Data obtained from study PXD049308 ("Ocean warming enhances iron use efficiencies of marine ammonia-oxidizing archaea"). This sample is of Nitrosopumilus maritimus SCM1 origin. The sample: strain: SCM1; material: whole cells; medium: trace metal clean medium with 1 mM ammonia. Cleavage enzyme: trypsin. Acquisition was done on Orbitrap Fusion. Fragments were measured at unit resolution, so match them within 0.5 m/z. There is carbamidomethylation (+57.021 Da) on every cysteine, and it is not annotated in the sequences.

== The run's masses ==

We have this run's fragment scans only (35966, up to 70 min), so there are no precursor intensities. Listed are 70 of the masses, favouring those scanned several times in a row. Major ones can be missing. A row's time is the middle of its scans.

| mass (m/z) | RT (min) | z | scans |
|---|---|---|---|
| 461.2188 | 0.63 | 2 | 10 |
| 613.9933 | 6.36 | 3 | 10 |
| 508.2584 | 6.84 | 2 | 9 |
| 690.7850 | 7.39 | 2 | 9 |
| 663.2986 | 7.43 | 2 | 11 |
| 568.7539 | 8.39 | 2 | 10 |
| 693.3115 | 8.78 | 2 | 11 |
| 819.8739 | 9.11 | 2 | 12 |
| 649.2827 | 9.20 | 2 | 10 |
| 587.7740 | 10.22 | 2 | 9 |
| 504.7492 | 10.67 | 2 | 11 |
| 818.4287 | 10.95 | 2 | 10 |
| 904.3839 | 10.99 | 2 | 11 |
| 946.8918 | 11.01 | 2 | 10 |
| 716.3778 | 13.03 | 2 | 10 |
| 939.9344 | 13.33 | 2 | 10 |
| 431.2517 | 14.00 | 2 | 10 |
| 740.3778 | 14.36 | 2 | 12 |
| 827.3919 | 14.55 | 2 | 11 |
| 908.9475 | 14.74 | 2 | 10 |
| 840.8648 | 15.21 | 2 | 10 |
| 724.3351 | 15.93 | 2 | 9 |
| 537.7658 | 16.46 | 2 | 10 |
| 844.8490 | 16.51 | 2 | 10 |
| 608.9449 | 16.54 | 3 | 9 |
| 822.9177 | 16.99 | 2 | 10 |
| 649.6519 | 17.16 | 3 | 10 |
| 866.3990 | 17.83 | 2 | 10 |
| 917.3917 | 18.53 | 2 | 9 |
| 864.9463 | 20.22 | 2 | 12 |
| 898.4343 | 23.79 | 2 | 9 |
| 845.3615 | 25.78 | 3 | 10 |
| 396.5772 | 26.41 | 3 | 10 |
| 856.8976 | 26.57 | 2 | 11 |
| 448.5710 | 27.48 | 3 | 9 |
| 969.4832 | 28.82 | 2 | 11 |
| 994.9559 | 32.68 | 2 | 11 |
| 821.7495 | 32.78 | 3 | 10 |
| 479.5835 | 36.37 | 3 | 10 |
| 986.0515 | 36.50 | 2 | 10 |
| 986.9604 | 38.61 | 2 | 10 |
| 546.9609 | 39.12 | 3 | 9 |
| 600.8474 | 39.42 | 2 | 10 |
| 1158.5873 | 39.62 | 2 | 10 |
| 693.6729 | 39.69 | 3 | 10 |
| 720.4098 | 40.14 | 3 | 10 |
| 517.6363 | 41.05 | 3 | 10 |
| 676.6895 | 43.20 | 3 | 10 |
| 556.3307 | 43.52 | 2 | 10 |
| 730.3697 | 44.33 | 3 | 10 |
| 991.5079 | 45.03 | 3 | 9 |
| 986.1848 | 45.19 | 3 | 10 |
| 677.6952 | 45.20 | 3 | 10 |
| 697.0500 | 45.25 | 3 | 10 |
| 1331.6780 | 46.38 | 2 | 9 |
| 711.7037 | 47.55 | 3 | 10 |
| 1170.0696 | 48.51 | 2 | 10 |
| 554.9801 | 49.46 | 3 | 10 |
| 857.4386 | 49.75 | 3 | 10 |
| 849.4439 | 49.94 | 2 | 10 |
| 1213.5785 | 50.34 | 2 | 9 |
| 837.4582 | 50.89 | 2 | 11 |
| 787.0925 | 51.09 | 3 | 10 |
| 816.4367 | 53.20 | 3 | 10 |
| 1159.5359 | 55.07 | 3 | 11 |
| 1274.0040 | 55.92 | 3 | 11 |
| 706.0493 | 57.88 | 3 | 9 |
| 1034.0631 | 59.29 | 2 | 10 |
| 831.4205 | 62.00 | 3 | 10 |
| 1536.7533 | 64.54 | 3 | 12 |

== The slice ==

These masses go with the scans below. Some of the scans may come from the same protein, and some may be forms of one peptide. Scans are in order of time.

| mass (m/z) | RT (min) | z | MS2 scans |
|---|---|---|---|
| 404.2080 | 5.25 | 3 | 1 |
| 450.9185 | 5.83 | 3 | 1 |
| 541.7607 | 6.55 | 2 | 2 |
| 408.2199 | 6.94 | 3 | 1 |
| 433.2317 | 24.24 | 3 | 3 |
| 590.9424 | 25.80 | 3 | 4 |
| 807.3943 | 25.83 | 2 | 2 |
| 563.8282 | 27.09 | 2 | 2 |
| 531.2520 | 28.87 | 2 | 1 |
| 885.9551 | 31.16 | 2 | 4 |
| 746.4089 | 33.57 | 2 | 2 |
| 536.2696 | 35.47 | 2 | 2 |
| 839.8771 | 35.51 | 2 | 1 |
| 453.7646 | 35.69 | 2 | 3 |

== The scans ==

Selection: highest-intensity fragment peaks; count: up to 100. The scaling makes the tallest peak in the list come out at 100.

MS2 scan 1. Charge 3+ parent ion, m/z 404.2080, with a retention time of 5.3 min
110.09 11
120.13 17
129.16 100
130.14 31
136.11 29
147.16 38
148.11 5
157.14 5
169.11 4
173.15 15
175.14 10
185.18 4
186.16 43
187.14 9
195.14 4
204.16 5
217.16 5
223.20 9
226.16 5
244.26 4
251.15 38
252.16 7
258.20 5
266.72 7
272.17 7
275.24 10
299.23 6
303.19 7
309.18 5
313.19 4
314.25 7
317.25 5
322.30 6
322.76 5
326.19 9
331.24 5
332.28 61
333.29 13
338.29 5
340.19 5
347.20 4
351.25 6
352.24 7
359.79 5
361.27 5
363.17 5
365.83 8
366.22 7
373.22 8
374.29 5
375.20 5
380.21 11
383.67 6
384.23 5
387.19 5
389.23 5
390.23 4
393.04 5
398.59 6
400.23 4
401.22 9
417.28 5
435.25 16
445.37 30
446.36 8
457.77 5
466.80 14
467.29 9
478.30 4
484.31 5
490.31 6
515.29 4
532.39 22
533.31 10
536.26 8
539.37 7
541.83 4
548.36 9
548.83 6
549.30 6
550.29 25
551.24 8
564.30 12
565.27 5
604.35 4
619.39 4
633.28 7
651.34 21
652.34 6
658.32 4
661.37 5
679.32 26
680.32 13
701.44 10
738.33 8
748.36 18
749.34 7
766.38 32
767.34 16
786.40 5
ID: DYRDESLGKK (secure)
From: DUF5343 domain-containing protein (Nmar_0614, A9A381)
Assigned peaks:
y1-H2O	129.16
imm Y	136.11
y1	147.16
y4++	223.20
a2	251.15
y2	275.24
y3	332.28
b3-H2O	417.28
b3	435.25
y4	445.37
y4 isotope	446.36
y8++	466.80
y5	532.39
y5 isotope	533.31
y9++	548.36
b4	550.29
b4 isotope	551.24
b5	679.32
b5 isotope	680.32
b6-H2O	748.36
b6	766.38
b6 isotope	767.34

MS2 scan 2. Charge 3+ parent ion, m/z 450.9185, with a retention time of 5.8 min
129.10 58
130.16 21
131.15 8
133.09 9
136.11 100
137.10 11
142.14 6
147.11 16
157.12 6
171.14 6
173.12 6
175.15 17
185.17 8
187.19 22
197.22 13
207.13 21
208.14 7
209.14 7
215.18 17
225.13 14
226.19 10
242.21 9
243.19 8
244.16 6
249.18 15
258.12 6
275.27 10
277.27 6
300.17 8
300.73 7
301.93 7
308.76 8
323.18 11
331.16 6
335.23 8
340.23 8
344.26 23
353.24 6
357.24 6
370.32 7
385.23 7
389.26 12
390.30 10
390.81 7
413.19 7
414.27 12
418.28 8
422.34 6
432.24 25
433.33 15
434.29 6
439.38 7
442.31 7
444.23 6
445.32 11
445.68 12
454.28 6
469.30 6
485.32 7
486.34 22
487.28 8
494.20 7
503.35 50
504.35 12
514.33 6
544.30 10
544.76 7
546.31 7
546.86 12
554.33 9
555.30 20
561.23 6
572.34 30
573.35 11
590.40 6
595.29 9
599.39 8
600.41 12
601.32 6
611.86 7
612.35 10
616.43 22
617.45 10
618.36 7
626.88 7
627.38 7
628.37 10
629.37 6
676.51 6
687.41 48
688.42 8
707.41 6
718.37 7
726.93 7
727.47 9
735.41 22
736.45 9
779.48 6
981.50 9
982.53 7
ID: KLQSDYLNNKK (secure)
From: Probable deoxyhypusine synthase 2 (Nmar_0928, A9A2B3)
Assigned peaks:
y1-H2O	129.10
imm Y	136.11
y1	147.11
b2	242.21
y2	275.27
y5++	308.76
b3-NH3	353.24
b3	370.32
y3	389.26
y4-H2O	485.32
y4-NH3	486.34
y4-NH3 isotope	487.28
y4	503.35
y4 isotope	504.35
b5-H2O	554.33
y9++ or b5-NH3	555.30
b5	572.34
b5 isotope	573.35
y5-NH3	599.39
y10++	611.86
y5	616.43
y5 isotope	617.45
b6-NH3	718.37
b6	735.41
b6 isotope	736.45
y6	779.48
y8	981.50
y8 isotope	982.53

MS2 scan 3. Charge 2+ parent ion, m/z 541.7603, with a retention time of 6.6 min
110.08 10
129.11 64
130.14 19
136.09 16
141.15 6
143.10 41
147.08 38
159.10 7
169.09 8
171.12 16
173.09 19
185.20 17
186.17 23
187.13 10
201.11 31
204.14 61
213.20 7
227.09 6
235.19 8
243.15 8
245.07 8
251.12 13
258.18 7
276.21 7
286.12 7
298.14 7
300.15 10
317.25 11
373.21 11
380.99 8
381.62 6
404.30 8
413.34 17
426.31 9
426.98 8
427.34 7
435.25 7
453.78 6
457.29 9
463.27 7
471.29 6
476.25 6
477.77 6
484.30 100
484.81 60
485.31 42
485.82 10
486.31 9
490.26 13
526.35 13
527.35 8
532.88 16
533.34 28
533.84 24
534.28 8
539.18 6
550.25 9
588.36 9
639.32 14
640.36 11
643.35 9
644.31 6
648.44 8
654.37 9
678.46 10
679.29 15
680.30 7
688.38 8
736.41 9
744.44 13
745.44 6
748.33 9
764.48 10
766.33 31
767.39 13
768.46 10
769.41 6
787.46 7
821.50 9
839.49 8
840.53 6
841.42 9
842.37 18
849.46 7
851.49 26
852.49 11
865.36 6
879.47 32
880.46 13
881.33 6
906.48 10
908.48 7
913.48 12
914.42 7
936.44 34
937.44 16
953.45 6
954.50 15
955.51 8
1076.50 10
Against scan 1, the neutral mass is about 128.10 Da lighter. Shared peaks include that scan's b3, b4, b5, b6 and y1. Shifted by that mass, divided by the ion's charge: scan 1's y3 to 204.14 (y2 here), y4 to 317.25 (y3 here), y5 to 404.30 (y4 here), y9++ to 484.30 (y8++ here).
ID: DYRDESLGK (secure)
From: DUF5343 domain-containing protein (Nmar_0614, A9A381)
Assigned peaks:
y1-H2O	129.11
imm Y	136.09
y1	147.08
y2-H2O	186.17
y2	204.14
a2	251.12
y3	317.25
y4	404.30
b3	435.25
y8++	484.30
p-H2O++	532.88
y5	533.34
b4	550.25
y6	648.44
b5	679.29
b5 isotope	680.30
b6-H2O	748.33
b6	766.33
b6 isotope	767.39
y7-NH3	787.46
b7	879.47
b7 isotope	880.46
a8	908.48
b8	936.44
b8 isotope	937.44

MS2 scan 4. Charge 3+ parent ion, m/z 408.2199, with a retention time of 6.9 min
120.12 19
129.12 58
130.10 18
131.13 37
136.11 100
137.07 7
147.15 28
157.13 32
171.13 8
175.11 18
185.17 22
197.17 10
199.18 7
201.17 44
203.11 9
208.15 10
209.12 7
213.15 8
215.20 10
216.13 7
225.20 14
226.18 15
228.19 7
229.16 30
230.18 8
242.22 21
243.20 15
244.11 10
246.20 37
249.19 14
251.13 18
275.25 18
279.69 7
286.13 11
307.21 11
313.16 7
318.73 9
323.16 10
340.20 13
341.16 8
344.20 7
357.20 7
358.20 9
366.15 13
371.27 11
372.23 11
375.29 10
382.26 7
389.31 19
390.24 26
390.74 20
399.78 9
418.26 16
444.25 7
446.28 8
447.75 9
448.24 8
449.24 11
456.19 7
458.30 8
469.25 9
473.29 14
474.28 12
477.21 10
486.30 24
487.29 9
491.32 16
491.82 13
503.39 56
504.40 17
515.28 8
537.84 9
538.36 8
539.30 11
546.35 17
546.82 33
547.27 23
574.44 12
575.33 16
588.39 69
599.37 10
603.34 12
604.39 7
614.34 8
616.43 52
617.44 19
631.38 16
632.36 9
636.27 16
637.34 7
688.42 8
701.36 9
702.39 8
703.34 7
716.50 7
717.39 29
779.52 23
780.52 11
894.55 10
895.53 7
Compared with scan 2, this peptide measures about 128.10 Da lighter. The peaks in common include scan 2's y1, y2, y3, y4, y5 and y6. Moved by the same mass: scan 2's b3 to 242.22 (b2 here), b5 to 444.25 (b4 here).
ID: LQSDYLNNKK (secure)
From: Probable deoxyhypusine synthase 2 (Nmar_0928, A9A2B3)
Assigned peaks:
y1-H2O	129.12
imm Y	136.11
y1	147.15
b2-NH3	225.20
b2	242.22
y2	275.25
y3-H2O	371.27
y3	389.31
y6++	390.24
b4	444.25
y7++	447.75
y4-NH3	486.30
y4-NH3 isotope	487.29
y8++	491.32
y4	503.39
y4 isotope	504.40
y5	616.43
y5 isotope	617.44
y6	779.52
y6 isotope	780.52
y7	894.55

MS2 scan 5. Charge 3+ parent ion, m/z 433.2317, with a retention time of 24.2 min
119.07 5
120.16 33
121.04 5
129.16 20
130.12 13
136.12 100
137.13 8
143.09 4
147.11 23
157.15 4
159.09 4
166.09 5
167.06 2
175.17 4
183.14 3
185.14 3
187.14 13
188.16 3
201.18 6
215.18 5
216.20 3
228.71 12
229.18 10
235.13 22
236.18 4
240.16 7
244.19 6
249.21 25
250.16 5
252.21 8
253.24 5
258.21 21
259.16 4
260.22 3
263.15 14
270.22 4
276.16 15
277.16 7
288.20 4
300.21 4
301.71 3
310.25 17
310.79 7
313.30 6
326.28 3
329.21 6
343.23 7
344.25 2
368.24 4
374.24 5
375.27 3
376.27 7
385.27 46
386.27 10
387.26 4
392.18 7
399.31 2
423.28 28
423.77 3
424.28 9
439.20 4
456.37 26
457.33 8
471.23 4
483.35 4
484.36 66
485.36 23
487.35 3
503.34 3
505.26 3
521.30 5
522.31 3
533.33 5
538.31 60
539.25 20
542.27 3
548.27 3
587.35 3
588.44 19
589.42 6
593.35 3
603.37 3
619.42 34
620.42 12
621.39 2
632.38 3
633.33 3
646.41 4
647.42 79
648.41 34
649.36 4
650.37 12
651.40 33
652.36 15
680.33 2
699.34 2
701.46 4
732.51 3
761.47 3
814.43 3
ID: IRDVYIDFEK (secure)
From: Probable deoxyhypusine synthase 2 (Nmar_0928, A9A2B3)
Assigned peaks:
imm F	120.16
y1-H2O	129.16
imm Y	136.12
y1	147.11
b2-H2O	252.21
y2-H2O	258.21
b2	270.22
y2	276.16
b3	385.27
b3 isotope	386.27
y3	423.28
a4	456.37
b4	484.36
b4 isotope	485.36
y4	538.31
y4 isotope	539.25
b5	647.42
b5 isotope	648.41
y5	651.40
y5 isotope	652.36
y6	814.43

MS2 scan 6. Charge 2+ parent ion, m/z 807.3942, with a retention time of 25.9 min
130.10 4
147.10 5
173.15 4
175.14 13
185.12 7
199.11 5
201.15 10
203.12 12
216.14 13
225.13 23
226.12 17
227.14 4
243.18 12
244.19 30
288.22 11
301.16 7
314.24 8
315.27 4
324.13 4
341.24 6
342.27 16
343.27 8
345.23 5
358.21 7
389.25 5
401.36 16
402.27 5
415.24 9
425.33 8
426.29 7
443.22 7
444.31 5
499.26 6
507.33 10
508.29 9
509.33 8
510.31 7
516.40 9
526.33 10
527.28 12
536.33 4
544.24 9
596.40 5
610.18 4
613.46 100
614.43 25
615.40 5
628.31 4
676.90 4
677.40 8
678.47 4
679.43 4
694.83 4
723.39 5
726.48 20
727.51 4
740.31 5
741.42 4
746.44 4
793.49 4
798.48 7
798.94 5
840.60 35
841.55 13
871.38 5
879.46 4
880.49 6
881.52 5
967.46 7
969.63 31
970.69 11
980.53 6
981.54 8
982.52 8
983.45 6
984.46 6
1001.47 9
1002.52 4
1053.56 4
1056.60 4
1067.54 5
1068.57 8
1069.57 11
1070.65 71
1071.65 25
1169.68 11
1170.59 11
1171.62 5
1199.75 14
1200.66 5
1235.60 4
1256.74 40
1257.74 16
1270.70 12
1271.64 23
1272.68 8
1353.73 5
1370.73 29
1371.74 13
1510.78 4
ID: NENGETENLPDIIR (secure)
From: DUF5343 domain-containing protein (Nmar_0614, A9A381)
Assigned peaks:
y1	175.14
a2	216.14
b2	244.19
y2	288.22
b3-NH3	341.24
b3	358.21
y3	401.36
y3 isotope	402.27
b4	415.24
y4	516.40
b5-H2O	526.33
b5-NH3	527.28
b5	544.24
y5-NH3	596.40
y5	613.46
y5 isotope	614.43
b6-NH3	628.31
y6	726.48
y6 isotope	727.51
p-H2O++	798.48
y7	840.60
y7 isotope	841.55
b8-NH3	871.38
y8	969.63
y8 isotope	970.69
b9-NH3	984.46
b9	1001.47
b9 isotope	1002.52
y9-NH3	1053.56
y9	1070.65
y9 isotope	1071.65
y10	1199.75
y10 isotope	1200.66
y11	1256.74
y11 isotope	1257.74
y12-NH3	1353.73
y12	1370.73
y12 isotope	1371.74

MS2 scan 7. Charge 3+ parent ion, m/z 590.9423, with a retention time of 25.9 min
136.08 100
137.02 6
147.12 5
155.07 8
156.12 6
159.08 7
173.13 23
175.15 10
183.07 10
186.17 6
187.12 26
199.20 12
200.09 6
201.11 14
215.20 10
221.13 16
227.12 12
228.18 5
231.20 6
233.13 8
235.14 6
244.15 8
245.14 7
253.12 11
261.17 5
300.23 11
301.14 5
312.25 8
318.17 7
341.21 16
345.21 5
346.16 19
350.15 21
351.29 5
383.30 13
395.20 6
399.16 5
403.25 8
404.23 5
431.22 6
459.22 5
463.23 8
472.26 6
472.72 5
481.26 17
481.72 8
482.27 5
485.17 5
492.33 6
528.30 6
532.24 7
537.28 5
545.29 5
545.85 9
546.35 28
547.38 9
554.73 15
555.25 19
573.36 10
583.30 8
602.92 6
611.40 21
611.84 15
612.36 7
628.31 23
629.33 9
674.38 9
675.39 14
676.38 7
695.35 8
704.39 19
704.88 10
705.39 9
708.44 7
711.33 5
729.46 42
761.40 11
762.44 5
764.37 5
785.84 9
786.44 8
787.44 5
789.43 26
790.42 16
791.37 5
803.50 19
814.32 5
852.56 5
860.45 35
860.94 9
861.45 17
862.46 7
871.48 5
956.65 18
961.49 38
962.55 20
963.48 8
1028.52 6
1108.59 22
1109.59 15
ID: EAYGELFTANEYAHR (secure)
From: DUF5343 domain-containing protein (Nmar_0614, A9A381)
Assigned peaks:
imm Y	136.08
a2	173.13
y1	175.15
b2	201.11
y2	312.25
b3-H2O	346.16
y3	383.30
y6++	395.20
b4-H2O	403.25
y8++	481.26
y4-H2O	528.30
b5-H2O	532.24
y9-H2O++	545.85
y4	546.35
y4 isotope	547.38
y9++	554.73
y10++	611.40
y5	675.39
y5 isotope	676.38
y12++	704.39
y13++	785.84
y6	789.43
y6 isotope	790.42
y7	860.45
y8	961.49
y8 isotope	962.55
y9	1108.59
y9 isotope	1109.59

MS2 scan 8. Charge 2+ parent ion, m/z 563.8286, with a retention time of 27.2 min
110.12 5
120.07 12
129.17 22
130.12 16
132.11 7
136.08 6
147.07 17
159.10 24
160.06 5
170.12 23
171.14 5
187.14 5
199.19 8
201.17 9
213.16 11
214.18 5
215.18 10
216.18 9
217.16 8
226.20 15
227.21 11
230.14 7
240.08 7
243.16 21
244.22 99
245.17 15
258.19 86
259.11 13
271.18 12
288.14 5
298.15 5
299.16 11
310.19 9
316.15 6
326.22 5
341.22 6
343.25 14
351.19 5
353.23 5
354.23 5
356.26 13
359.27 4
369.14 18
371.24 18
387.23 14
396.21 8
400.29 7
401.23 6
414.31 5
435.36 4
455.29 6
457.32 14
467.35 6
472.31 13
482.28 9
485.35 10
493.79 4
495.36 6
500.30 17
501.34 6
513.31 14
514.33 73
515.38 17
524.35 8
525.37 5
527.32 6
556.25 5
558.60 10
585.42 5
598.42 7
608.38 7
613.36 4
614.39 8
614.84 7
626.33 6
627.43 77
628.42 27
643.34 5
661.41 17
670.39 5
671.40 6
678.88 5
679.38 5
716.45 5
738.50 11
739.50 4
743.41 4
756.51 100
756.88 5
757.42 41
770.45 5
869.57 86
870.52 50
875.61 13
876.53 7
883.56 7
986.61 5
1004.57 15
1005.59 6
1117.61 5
ID: SGILELGGGVPK (secure)
From: Probable deoxyhypusine synthase 2 (Nmar_0928, A9A2B3)
Assigned peaks:
y1-H2O	129.17
y1	147.07
y2-H2O	226.20
a3	230.14
b3-H2O	240.08
y2	244.22
b3	258.19
y3-NH3	326.22
y3	343.25
b4-H2O	353.23
b4	371.24
y4	400.29
y9++	435.36
y5	457.32
a5	472.31
b5-H2O	482.28
b5	500.30
b5 isotope	501.34
y6	514.33
y6 isotope	515.38
a6	585.42
b6	613.36
y7	627.43
y7 isotope	628.42
b7	670.39
y8-H2O	738.50
y8	756.51
y9	869.57
y9 isotope	870.52
b10	883.56

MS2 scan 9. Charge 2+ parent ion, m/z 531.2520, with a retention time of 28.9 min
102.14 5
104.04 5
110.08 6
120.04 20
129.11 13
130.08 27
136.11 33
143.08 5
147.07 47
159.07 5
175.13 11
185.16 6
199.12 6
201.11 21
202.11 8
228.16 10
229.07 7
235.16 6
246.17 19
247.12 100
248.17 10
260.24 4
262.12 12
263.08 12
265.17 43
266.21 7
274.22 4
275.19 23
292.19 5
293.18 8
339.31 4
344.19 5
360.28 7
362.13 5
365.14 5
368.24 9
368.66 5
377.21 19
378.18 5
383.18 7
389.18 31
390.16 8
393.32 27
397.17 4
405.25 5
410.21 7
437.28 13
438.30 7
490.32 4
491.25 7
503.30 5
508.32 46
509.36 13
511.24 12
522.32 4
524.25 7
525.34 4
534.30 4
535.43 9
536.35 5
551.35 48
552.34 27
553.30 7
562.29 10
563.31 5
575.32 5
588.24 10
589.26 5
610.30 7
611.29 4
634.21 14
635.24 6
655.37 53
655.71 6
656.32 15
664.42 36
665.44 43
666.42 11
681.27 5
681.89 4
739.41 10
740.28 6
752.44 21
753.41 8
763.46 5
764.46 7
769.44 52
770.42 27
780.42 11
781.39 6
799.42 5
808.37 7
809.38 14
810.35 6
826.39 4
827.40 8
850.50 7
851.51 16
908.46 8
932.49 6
ID: EYNFDFVK (secure)
From: Probable deoxyhypusine synthase 2 (Nmar_0928, A9A2B3)
Assigned peaks:
a1	102.14
imm F	120.04
y1-H2O	129.11
y1-NH3	130.08
imm Y	136.11
y1	147.07
y2-H2O	228.16
y2	246.17
a2	265.17
b2-H2O	275.19
b2	293.18
b3-H2O	389.18
y3	393.32
y4-H2O	490.32
y4-NH3	491.25
y4	508.32
y4 isotope	509.36
y5	655.37
y6-NH3	752.44
y6-NH3 isotope	753.41
y6	769.44
y6 isotope	770.42
b6-NH3	799.42
y7	932.49

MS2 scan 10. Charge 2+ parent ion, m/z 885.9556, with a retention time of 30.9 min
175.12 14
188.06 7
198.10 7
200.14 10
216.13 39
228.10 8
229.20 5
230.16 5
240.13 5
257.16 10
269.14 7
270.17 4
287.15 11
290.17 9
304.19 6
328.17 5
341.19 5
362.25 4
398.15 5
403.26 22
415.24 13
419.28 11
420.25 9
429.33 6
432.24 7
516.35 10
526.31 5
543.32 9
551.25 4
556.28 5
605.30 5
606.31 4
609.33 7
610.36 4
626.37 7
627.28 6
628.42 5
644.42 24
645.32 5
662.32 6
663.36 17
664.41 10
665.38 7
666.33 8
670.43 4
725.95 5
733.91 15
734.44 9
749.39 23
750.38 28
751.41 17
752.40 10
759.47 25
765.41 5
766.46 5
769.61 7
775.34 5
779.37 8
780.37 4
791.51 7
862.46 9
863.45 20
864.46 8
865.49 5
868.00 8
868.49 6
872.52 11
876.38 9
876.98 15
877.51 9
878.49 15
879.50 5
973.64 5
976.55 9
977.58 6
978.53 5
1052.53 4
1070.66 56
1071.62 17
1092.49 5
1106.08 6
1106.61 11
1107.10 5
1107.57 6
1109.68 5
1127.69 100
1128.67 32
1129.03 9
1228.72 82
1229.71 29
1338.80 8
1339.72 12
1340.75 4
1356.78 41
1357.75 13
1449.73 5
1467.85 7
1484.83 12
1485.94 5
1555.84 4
ID: NTAQQTGPTLDQILDR (secure)
From: Probable deoxyhypusine synthase 2 (Nmar_0928, A9A2B3)
Assigned peaks:
y1	175.12
a2	188.06
b2-H2O	198.10
b2	216.13
b3-H2O	269.14
b3	287.15
y2	290.17
b4-NH3	398.15
y3	403.26
b4	415.24
y4	516.35
b5-NH3	526.31
b5	543.32
b6-H2O	626.37
y5 or b6	644.42
y13-H2O++	733.91
y6	759.47
y7	872.52
p-H2O++	876.98
y8	973.64
y9-H2O	1052.53
y9	1070.66
y9 isotope	1071.62
y10	1127.69
y10 isotope	1128.67
y11	1228.72
y11 isotope	1229.71
y12-H2O	1338.80
y12-NH3	1339.72
y12	1356.78
y12 isotope	1357.75
y13-NH3	1467.85
y13	1484.83
y13 isotope	1485.94
y14	1555.84

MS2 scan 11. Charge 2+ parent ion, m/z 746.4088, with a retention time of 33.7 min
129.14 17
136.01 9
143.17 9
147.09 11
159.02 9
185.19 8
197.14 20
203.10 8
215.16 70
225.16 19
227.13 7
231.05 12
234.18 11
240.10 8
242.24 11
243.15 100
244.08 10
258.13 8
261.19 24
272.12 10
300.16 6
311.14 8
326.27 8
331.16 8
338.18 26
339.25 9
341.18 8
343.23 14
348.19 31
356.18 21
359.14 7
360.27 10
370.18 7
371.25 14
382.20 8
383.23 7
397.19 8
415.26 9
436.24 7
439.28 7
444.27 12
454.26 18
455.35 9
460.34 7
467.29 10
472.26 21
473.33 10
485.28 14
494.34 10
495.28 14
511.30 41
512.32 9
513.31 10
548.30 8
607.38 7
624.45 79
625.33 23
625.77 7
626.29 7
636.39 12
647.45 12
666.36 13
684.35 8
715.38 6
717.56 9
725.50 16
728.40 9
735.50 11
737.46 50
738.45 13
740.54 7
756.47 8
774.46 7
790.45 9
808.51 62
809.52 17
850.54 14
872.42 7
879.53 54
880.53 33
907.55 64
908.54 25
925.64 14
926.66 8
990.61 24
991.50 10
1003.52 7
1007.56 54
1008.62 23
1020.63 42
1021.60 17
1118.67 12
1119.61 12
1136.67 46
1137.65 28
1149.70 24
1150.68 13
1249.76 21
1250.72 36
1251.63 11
ID: ELLEQAAILYNSK (secure)
From: Probable deoxyhypusine synthase 2 (Nmar_0928, A9A2B3)
Assigned peaks:
y1-H2O	129.14
imm Y	136.01
y1	147.09
a2	215.16
b2-H2O	225.16
y2	234.18
b2	243.15
y3-NH3	331.16
b3-H2O	338.18
y3	348.19
b3	356.18
b4-H2O	467.29
b4	485.28
y4	511.30
y4 isotope	512.32
y5-NH3	607.38
y5	624.45
y5 isotope	625.33
b6-H2O	666.36
b6	684.35
y7-H2O	790.45
y7	808.51
y7 isotope	809.52
b8-H2O	850.54
y8	879.53
y8 isotope	880.53
y9-NH3	990.61
y9-NH3 isotope	991.50
y9	1007.56
y9 isotope	1008.62
y10-H2O	1118.67
y10-NH3	1119.61
y10	1136.67
y10 isotope	1137.65
y11	1249.76

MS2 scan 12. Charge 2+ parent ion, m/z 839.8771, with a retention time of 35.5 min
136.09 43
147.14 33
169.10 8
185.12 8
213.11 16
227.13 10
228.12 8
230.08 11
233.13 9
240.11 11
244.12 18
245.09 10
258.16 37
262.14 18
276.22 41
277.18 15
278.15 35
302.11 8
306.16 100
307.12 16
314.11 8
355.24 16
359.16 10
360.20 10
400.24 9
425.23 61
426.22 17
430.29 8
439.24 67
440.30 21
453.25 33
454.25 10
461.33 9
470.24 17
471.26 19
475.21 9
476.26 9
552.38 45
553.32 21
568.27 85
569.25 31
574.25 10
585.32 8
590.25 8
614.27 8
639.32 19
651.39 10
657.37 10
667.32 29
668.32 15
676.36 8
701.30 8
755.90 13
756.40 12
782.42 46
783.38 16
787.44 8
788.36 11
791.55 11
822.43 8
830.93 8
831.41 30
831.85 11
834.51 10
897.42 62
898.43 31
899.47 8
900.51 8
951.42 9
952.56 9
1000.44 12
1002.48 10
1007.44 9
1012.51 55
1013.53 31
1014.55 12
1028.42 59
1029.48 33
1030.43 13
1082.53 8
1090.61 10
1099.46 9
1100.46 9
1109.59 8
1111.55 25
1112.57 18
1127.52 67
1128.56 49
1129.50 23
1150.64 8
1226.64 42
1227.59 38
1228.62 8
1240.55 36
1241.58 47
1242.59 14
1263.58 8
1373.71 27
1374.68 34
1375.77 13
ID: [Gln->pyro-Glu]-QGHFDVDDMVLYEK (secure)
From: Probable deoxyhypusine synthase 2 (Nmar_0928, A9A2B3)
Assigned peaks:
imm Y	136.09
y1	147.14
b2	169.10
y2	276.22
a3	278.15
b3	306.16
a4	425.23
y3	439.24
y3 isotope	440.30
b4	453.25
b4 isotope	454.25
y4	552.38
y4 isotope	553.32
b5	568.27
b5 isotope	569.25
a6	639.32
y5	651.39
b6	667.32
b6 isotope	668.32
y12++	755.90
y6	782.42
y6 isotope	783.38
p-H2O++	830.93
y7 or b8	897.42
a9	1000.44
y8	1012.51
y8 isotope	1013.53
b9	1028.42
b9 isotope	1029.48
a10	1099.46
b10-H2O	1109.59
y9	1111.55
y9 isotope	1112.57
b10	1127.52
b10 isotope	1128.56
y10	1226.64
y10 isotope	1227.59
b11	1240.55
y11	1373.71

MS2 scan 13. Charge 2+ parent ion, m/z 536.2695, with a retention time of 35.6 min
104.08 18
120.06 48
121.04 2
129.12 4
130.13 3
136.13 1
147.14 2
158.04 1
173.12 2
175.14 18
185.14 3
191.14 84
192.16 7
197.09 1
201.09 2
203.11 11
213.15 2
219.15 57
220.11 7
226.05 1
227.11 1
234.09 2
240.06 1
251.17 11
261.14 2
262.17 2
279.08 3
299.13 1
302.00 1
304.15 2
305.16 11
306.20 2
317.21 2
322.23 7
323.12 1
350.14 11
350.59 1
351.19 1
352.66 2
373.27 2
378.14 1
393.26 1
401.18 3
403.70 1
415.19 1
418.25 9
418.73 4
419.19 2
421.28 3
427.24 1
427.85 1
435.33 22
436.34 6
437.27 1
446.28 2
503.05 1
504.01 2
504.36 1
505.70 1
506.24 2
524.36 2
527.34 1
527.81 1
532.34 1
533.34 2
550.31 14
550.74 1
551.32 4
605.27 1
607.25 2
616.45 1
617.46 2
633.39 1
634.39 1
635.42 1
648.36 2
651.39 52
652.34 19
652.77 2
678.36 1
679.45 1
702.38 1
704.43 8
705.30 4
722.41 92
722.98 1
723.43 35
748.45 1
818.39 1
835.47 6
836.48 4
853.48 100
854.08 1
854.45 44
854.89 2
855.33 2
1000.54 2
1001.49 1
ID: AFMATDIFR (secure)
From: NADH dehydrogenase (Quinone) (Nmar_0280, A9A348)
Assigned peaks:
imm M	104.08
imm F	120.06
y1	175.14
a2	191.14
b2	219.15
y2-NH3	305.16
b3	350.14
y3-NH3 or y7-H2O++	418.25
b4	421.28
y3	435.33
y3 isotope	436.34
y4	550.31
y5	651.39
y5 isotope	652.34
y6-H2O	704.43
y6	722.41
y7-H2O	835.47
y7	853.48

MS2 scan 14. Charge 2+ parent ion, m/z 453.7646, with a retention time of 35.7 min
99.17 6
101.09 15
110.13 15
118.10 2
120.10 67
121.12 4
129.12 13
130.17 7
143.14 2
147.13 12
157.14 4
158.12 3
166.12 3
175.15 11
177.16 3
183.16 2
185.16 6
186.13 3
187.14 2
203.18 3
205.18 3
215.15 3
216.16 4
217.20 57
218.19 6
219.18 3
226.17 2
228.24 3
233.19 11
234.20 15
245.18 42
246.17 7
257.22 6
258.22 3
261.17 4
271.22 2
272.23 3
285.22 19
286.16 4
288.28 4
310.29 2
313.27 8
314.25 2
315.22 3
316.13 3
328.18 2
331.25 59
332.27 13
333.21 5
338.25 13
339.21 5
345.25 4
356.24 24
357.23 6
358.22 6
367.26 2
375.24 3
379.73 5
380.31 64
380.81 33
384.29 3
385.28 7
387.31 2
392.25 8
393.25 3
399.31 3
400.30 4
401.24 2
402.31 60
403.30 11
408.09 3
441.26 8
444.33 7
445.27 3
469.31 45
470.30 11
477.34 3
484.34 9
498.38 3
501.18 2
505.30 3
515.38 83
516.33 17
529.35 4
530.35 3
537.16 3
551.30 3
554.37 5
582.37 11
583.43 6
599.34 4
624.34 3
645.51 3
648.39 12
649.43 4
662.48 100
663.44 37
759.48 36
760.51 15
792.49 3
ID: FPFIGGIR (secure)
From: NADH dehydrogenase (Quinone) (Nmar_0280, A9A348)
Assigned peaks:
y1-H2O	157.14
y1	175.15
a2	217.20
b2	245.18
y2-NH3	271.22
y2	288.28
y3	345.25
y7++	380.31
y4-NH3	385.28
b3	392.25
y4	402.31
y4 isotope	403.30
y5-NH3	498.38
b4	505.30
y5	515.38
y5 isotope	516.33
y6	662.48
y6 isotope	663.44
y7	759.48
y7 isotope	760.51

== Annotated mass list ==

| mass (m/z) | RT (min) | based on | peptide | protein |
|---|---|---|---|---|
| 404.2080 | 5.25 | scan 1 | DYRDESLGKK | DUF5343 domain-containing protein (A9A381) |
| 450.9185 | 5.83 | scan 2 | KLQSDYLNNKK | Probable deoxyhypusine synthase 2 (A9A2B3) |
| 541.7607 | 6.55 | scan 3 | DYRDESLGK | DUF5343 domain-containing protein (A9A381) |
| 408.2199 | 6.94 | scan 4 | LQSDYLNNKK | Probable deoxyhypusine synthase 2 (A9A2B3) |
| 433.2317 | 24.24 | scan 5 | IRDVYIDFEK | Probable deoxyhypusine synthase 2 (A9A2B3) |
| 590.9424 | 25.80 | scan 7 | EAYGELFTANEYAHR | DUF5343 domain-containing protein (A9A381) |
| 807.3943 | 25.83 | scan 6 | NENGETENLPDIIR | DUF5343 domain-containing protein (A9A381) |
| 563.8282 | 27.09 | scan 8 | SGILELGGGVPK | Probable deoxyhypusine synthase 2 (A9A2B3) |
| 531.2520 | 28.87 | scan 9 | EYNFDFVK | Probable deoxyhypusine synthase 2 (A9A2B3) |
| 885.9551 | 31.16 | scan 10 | NTAQQTGPTLDQILDR | Probable deoxyhypusine synthase 2 (A9A2B3) |
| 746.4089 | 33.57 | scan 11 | ELLEQAAILYNSK | Probable deoxyhypusine synthase 2 (A9A2B3) |
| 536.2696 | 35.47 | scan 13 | AFMATDIFR | NADH dehydrogenase (Quinone) (A9A348) |
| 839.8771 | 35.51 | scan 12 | [Gln->pyro-Glu]-QGHFDVDDMVLYEK | Probable deoxyhypusine synthase 2 (A9A2B3) |
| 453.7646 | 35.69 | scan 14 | FPFIGGIR | NADH dehydrogenase (Quinone) (A9A348) |

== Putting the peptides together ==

- Scans 1, 3, 6 and 7: 4 peptides of DUF5343 domain-containing protein (Nmar_0614, A9A381). These scans cover residues 71-80, 88-102 and 149-162 of its 203 residues.
- Scans 2, 4, 5, 8, 9, 10, 11 and 12: 8 peptides of Probable deoxyhypusine synthase 2 (Nmar_0928, A9A2B3). These scans cover residues 106-119, 124-133, 213-233, 235-262 and 344-354 of its 354 residues.
- Scans 13 and 14: 2 peptides of NADH dehydrogenase (Quinone) (Nmar_0280, A9A348). These scans cover residues 74-82 and 209-216 of its 432 residues.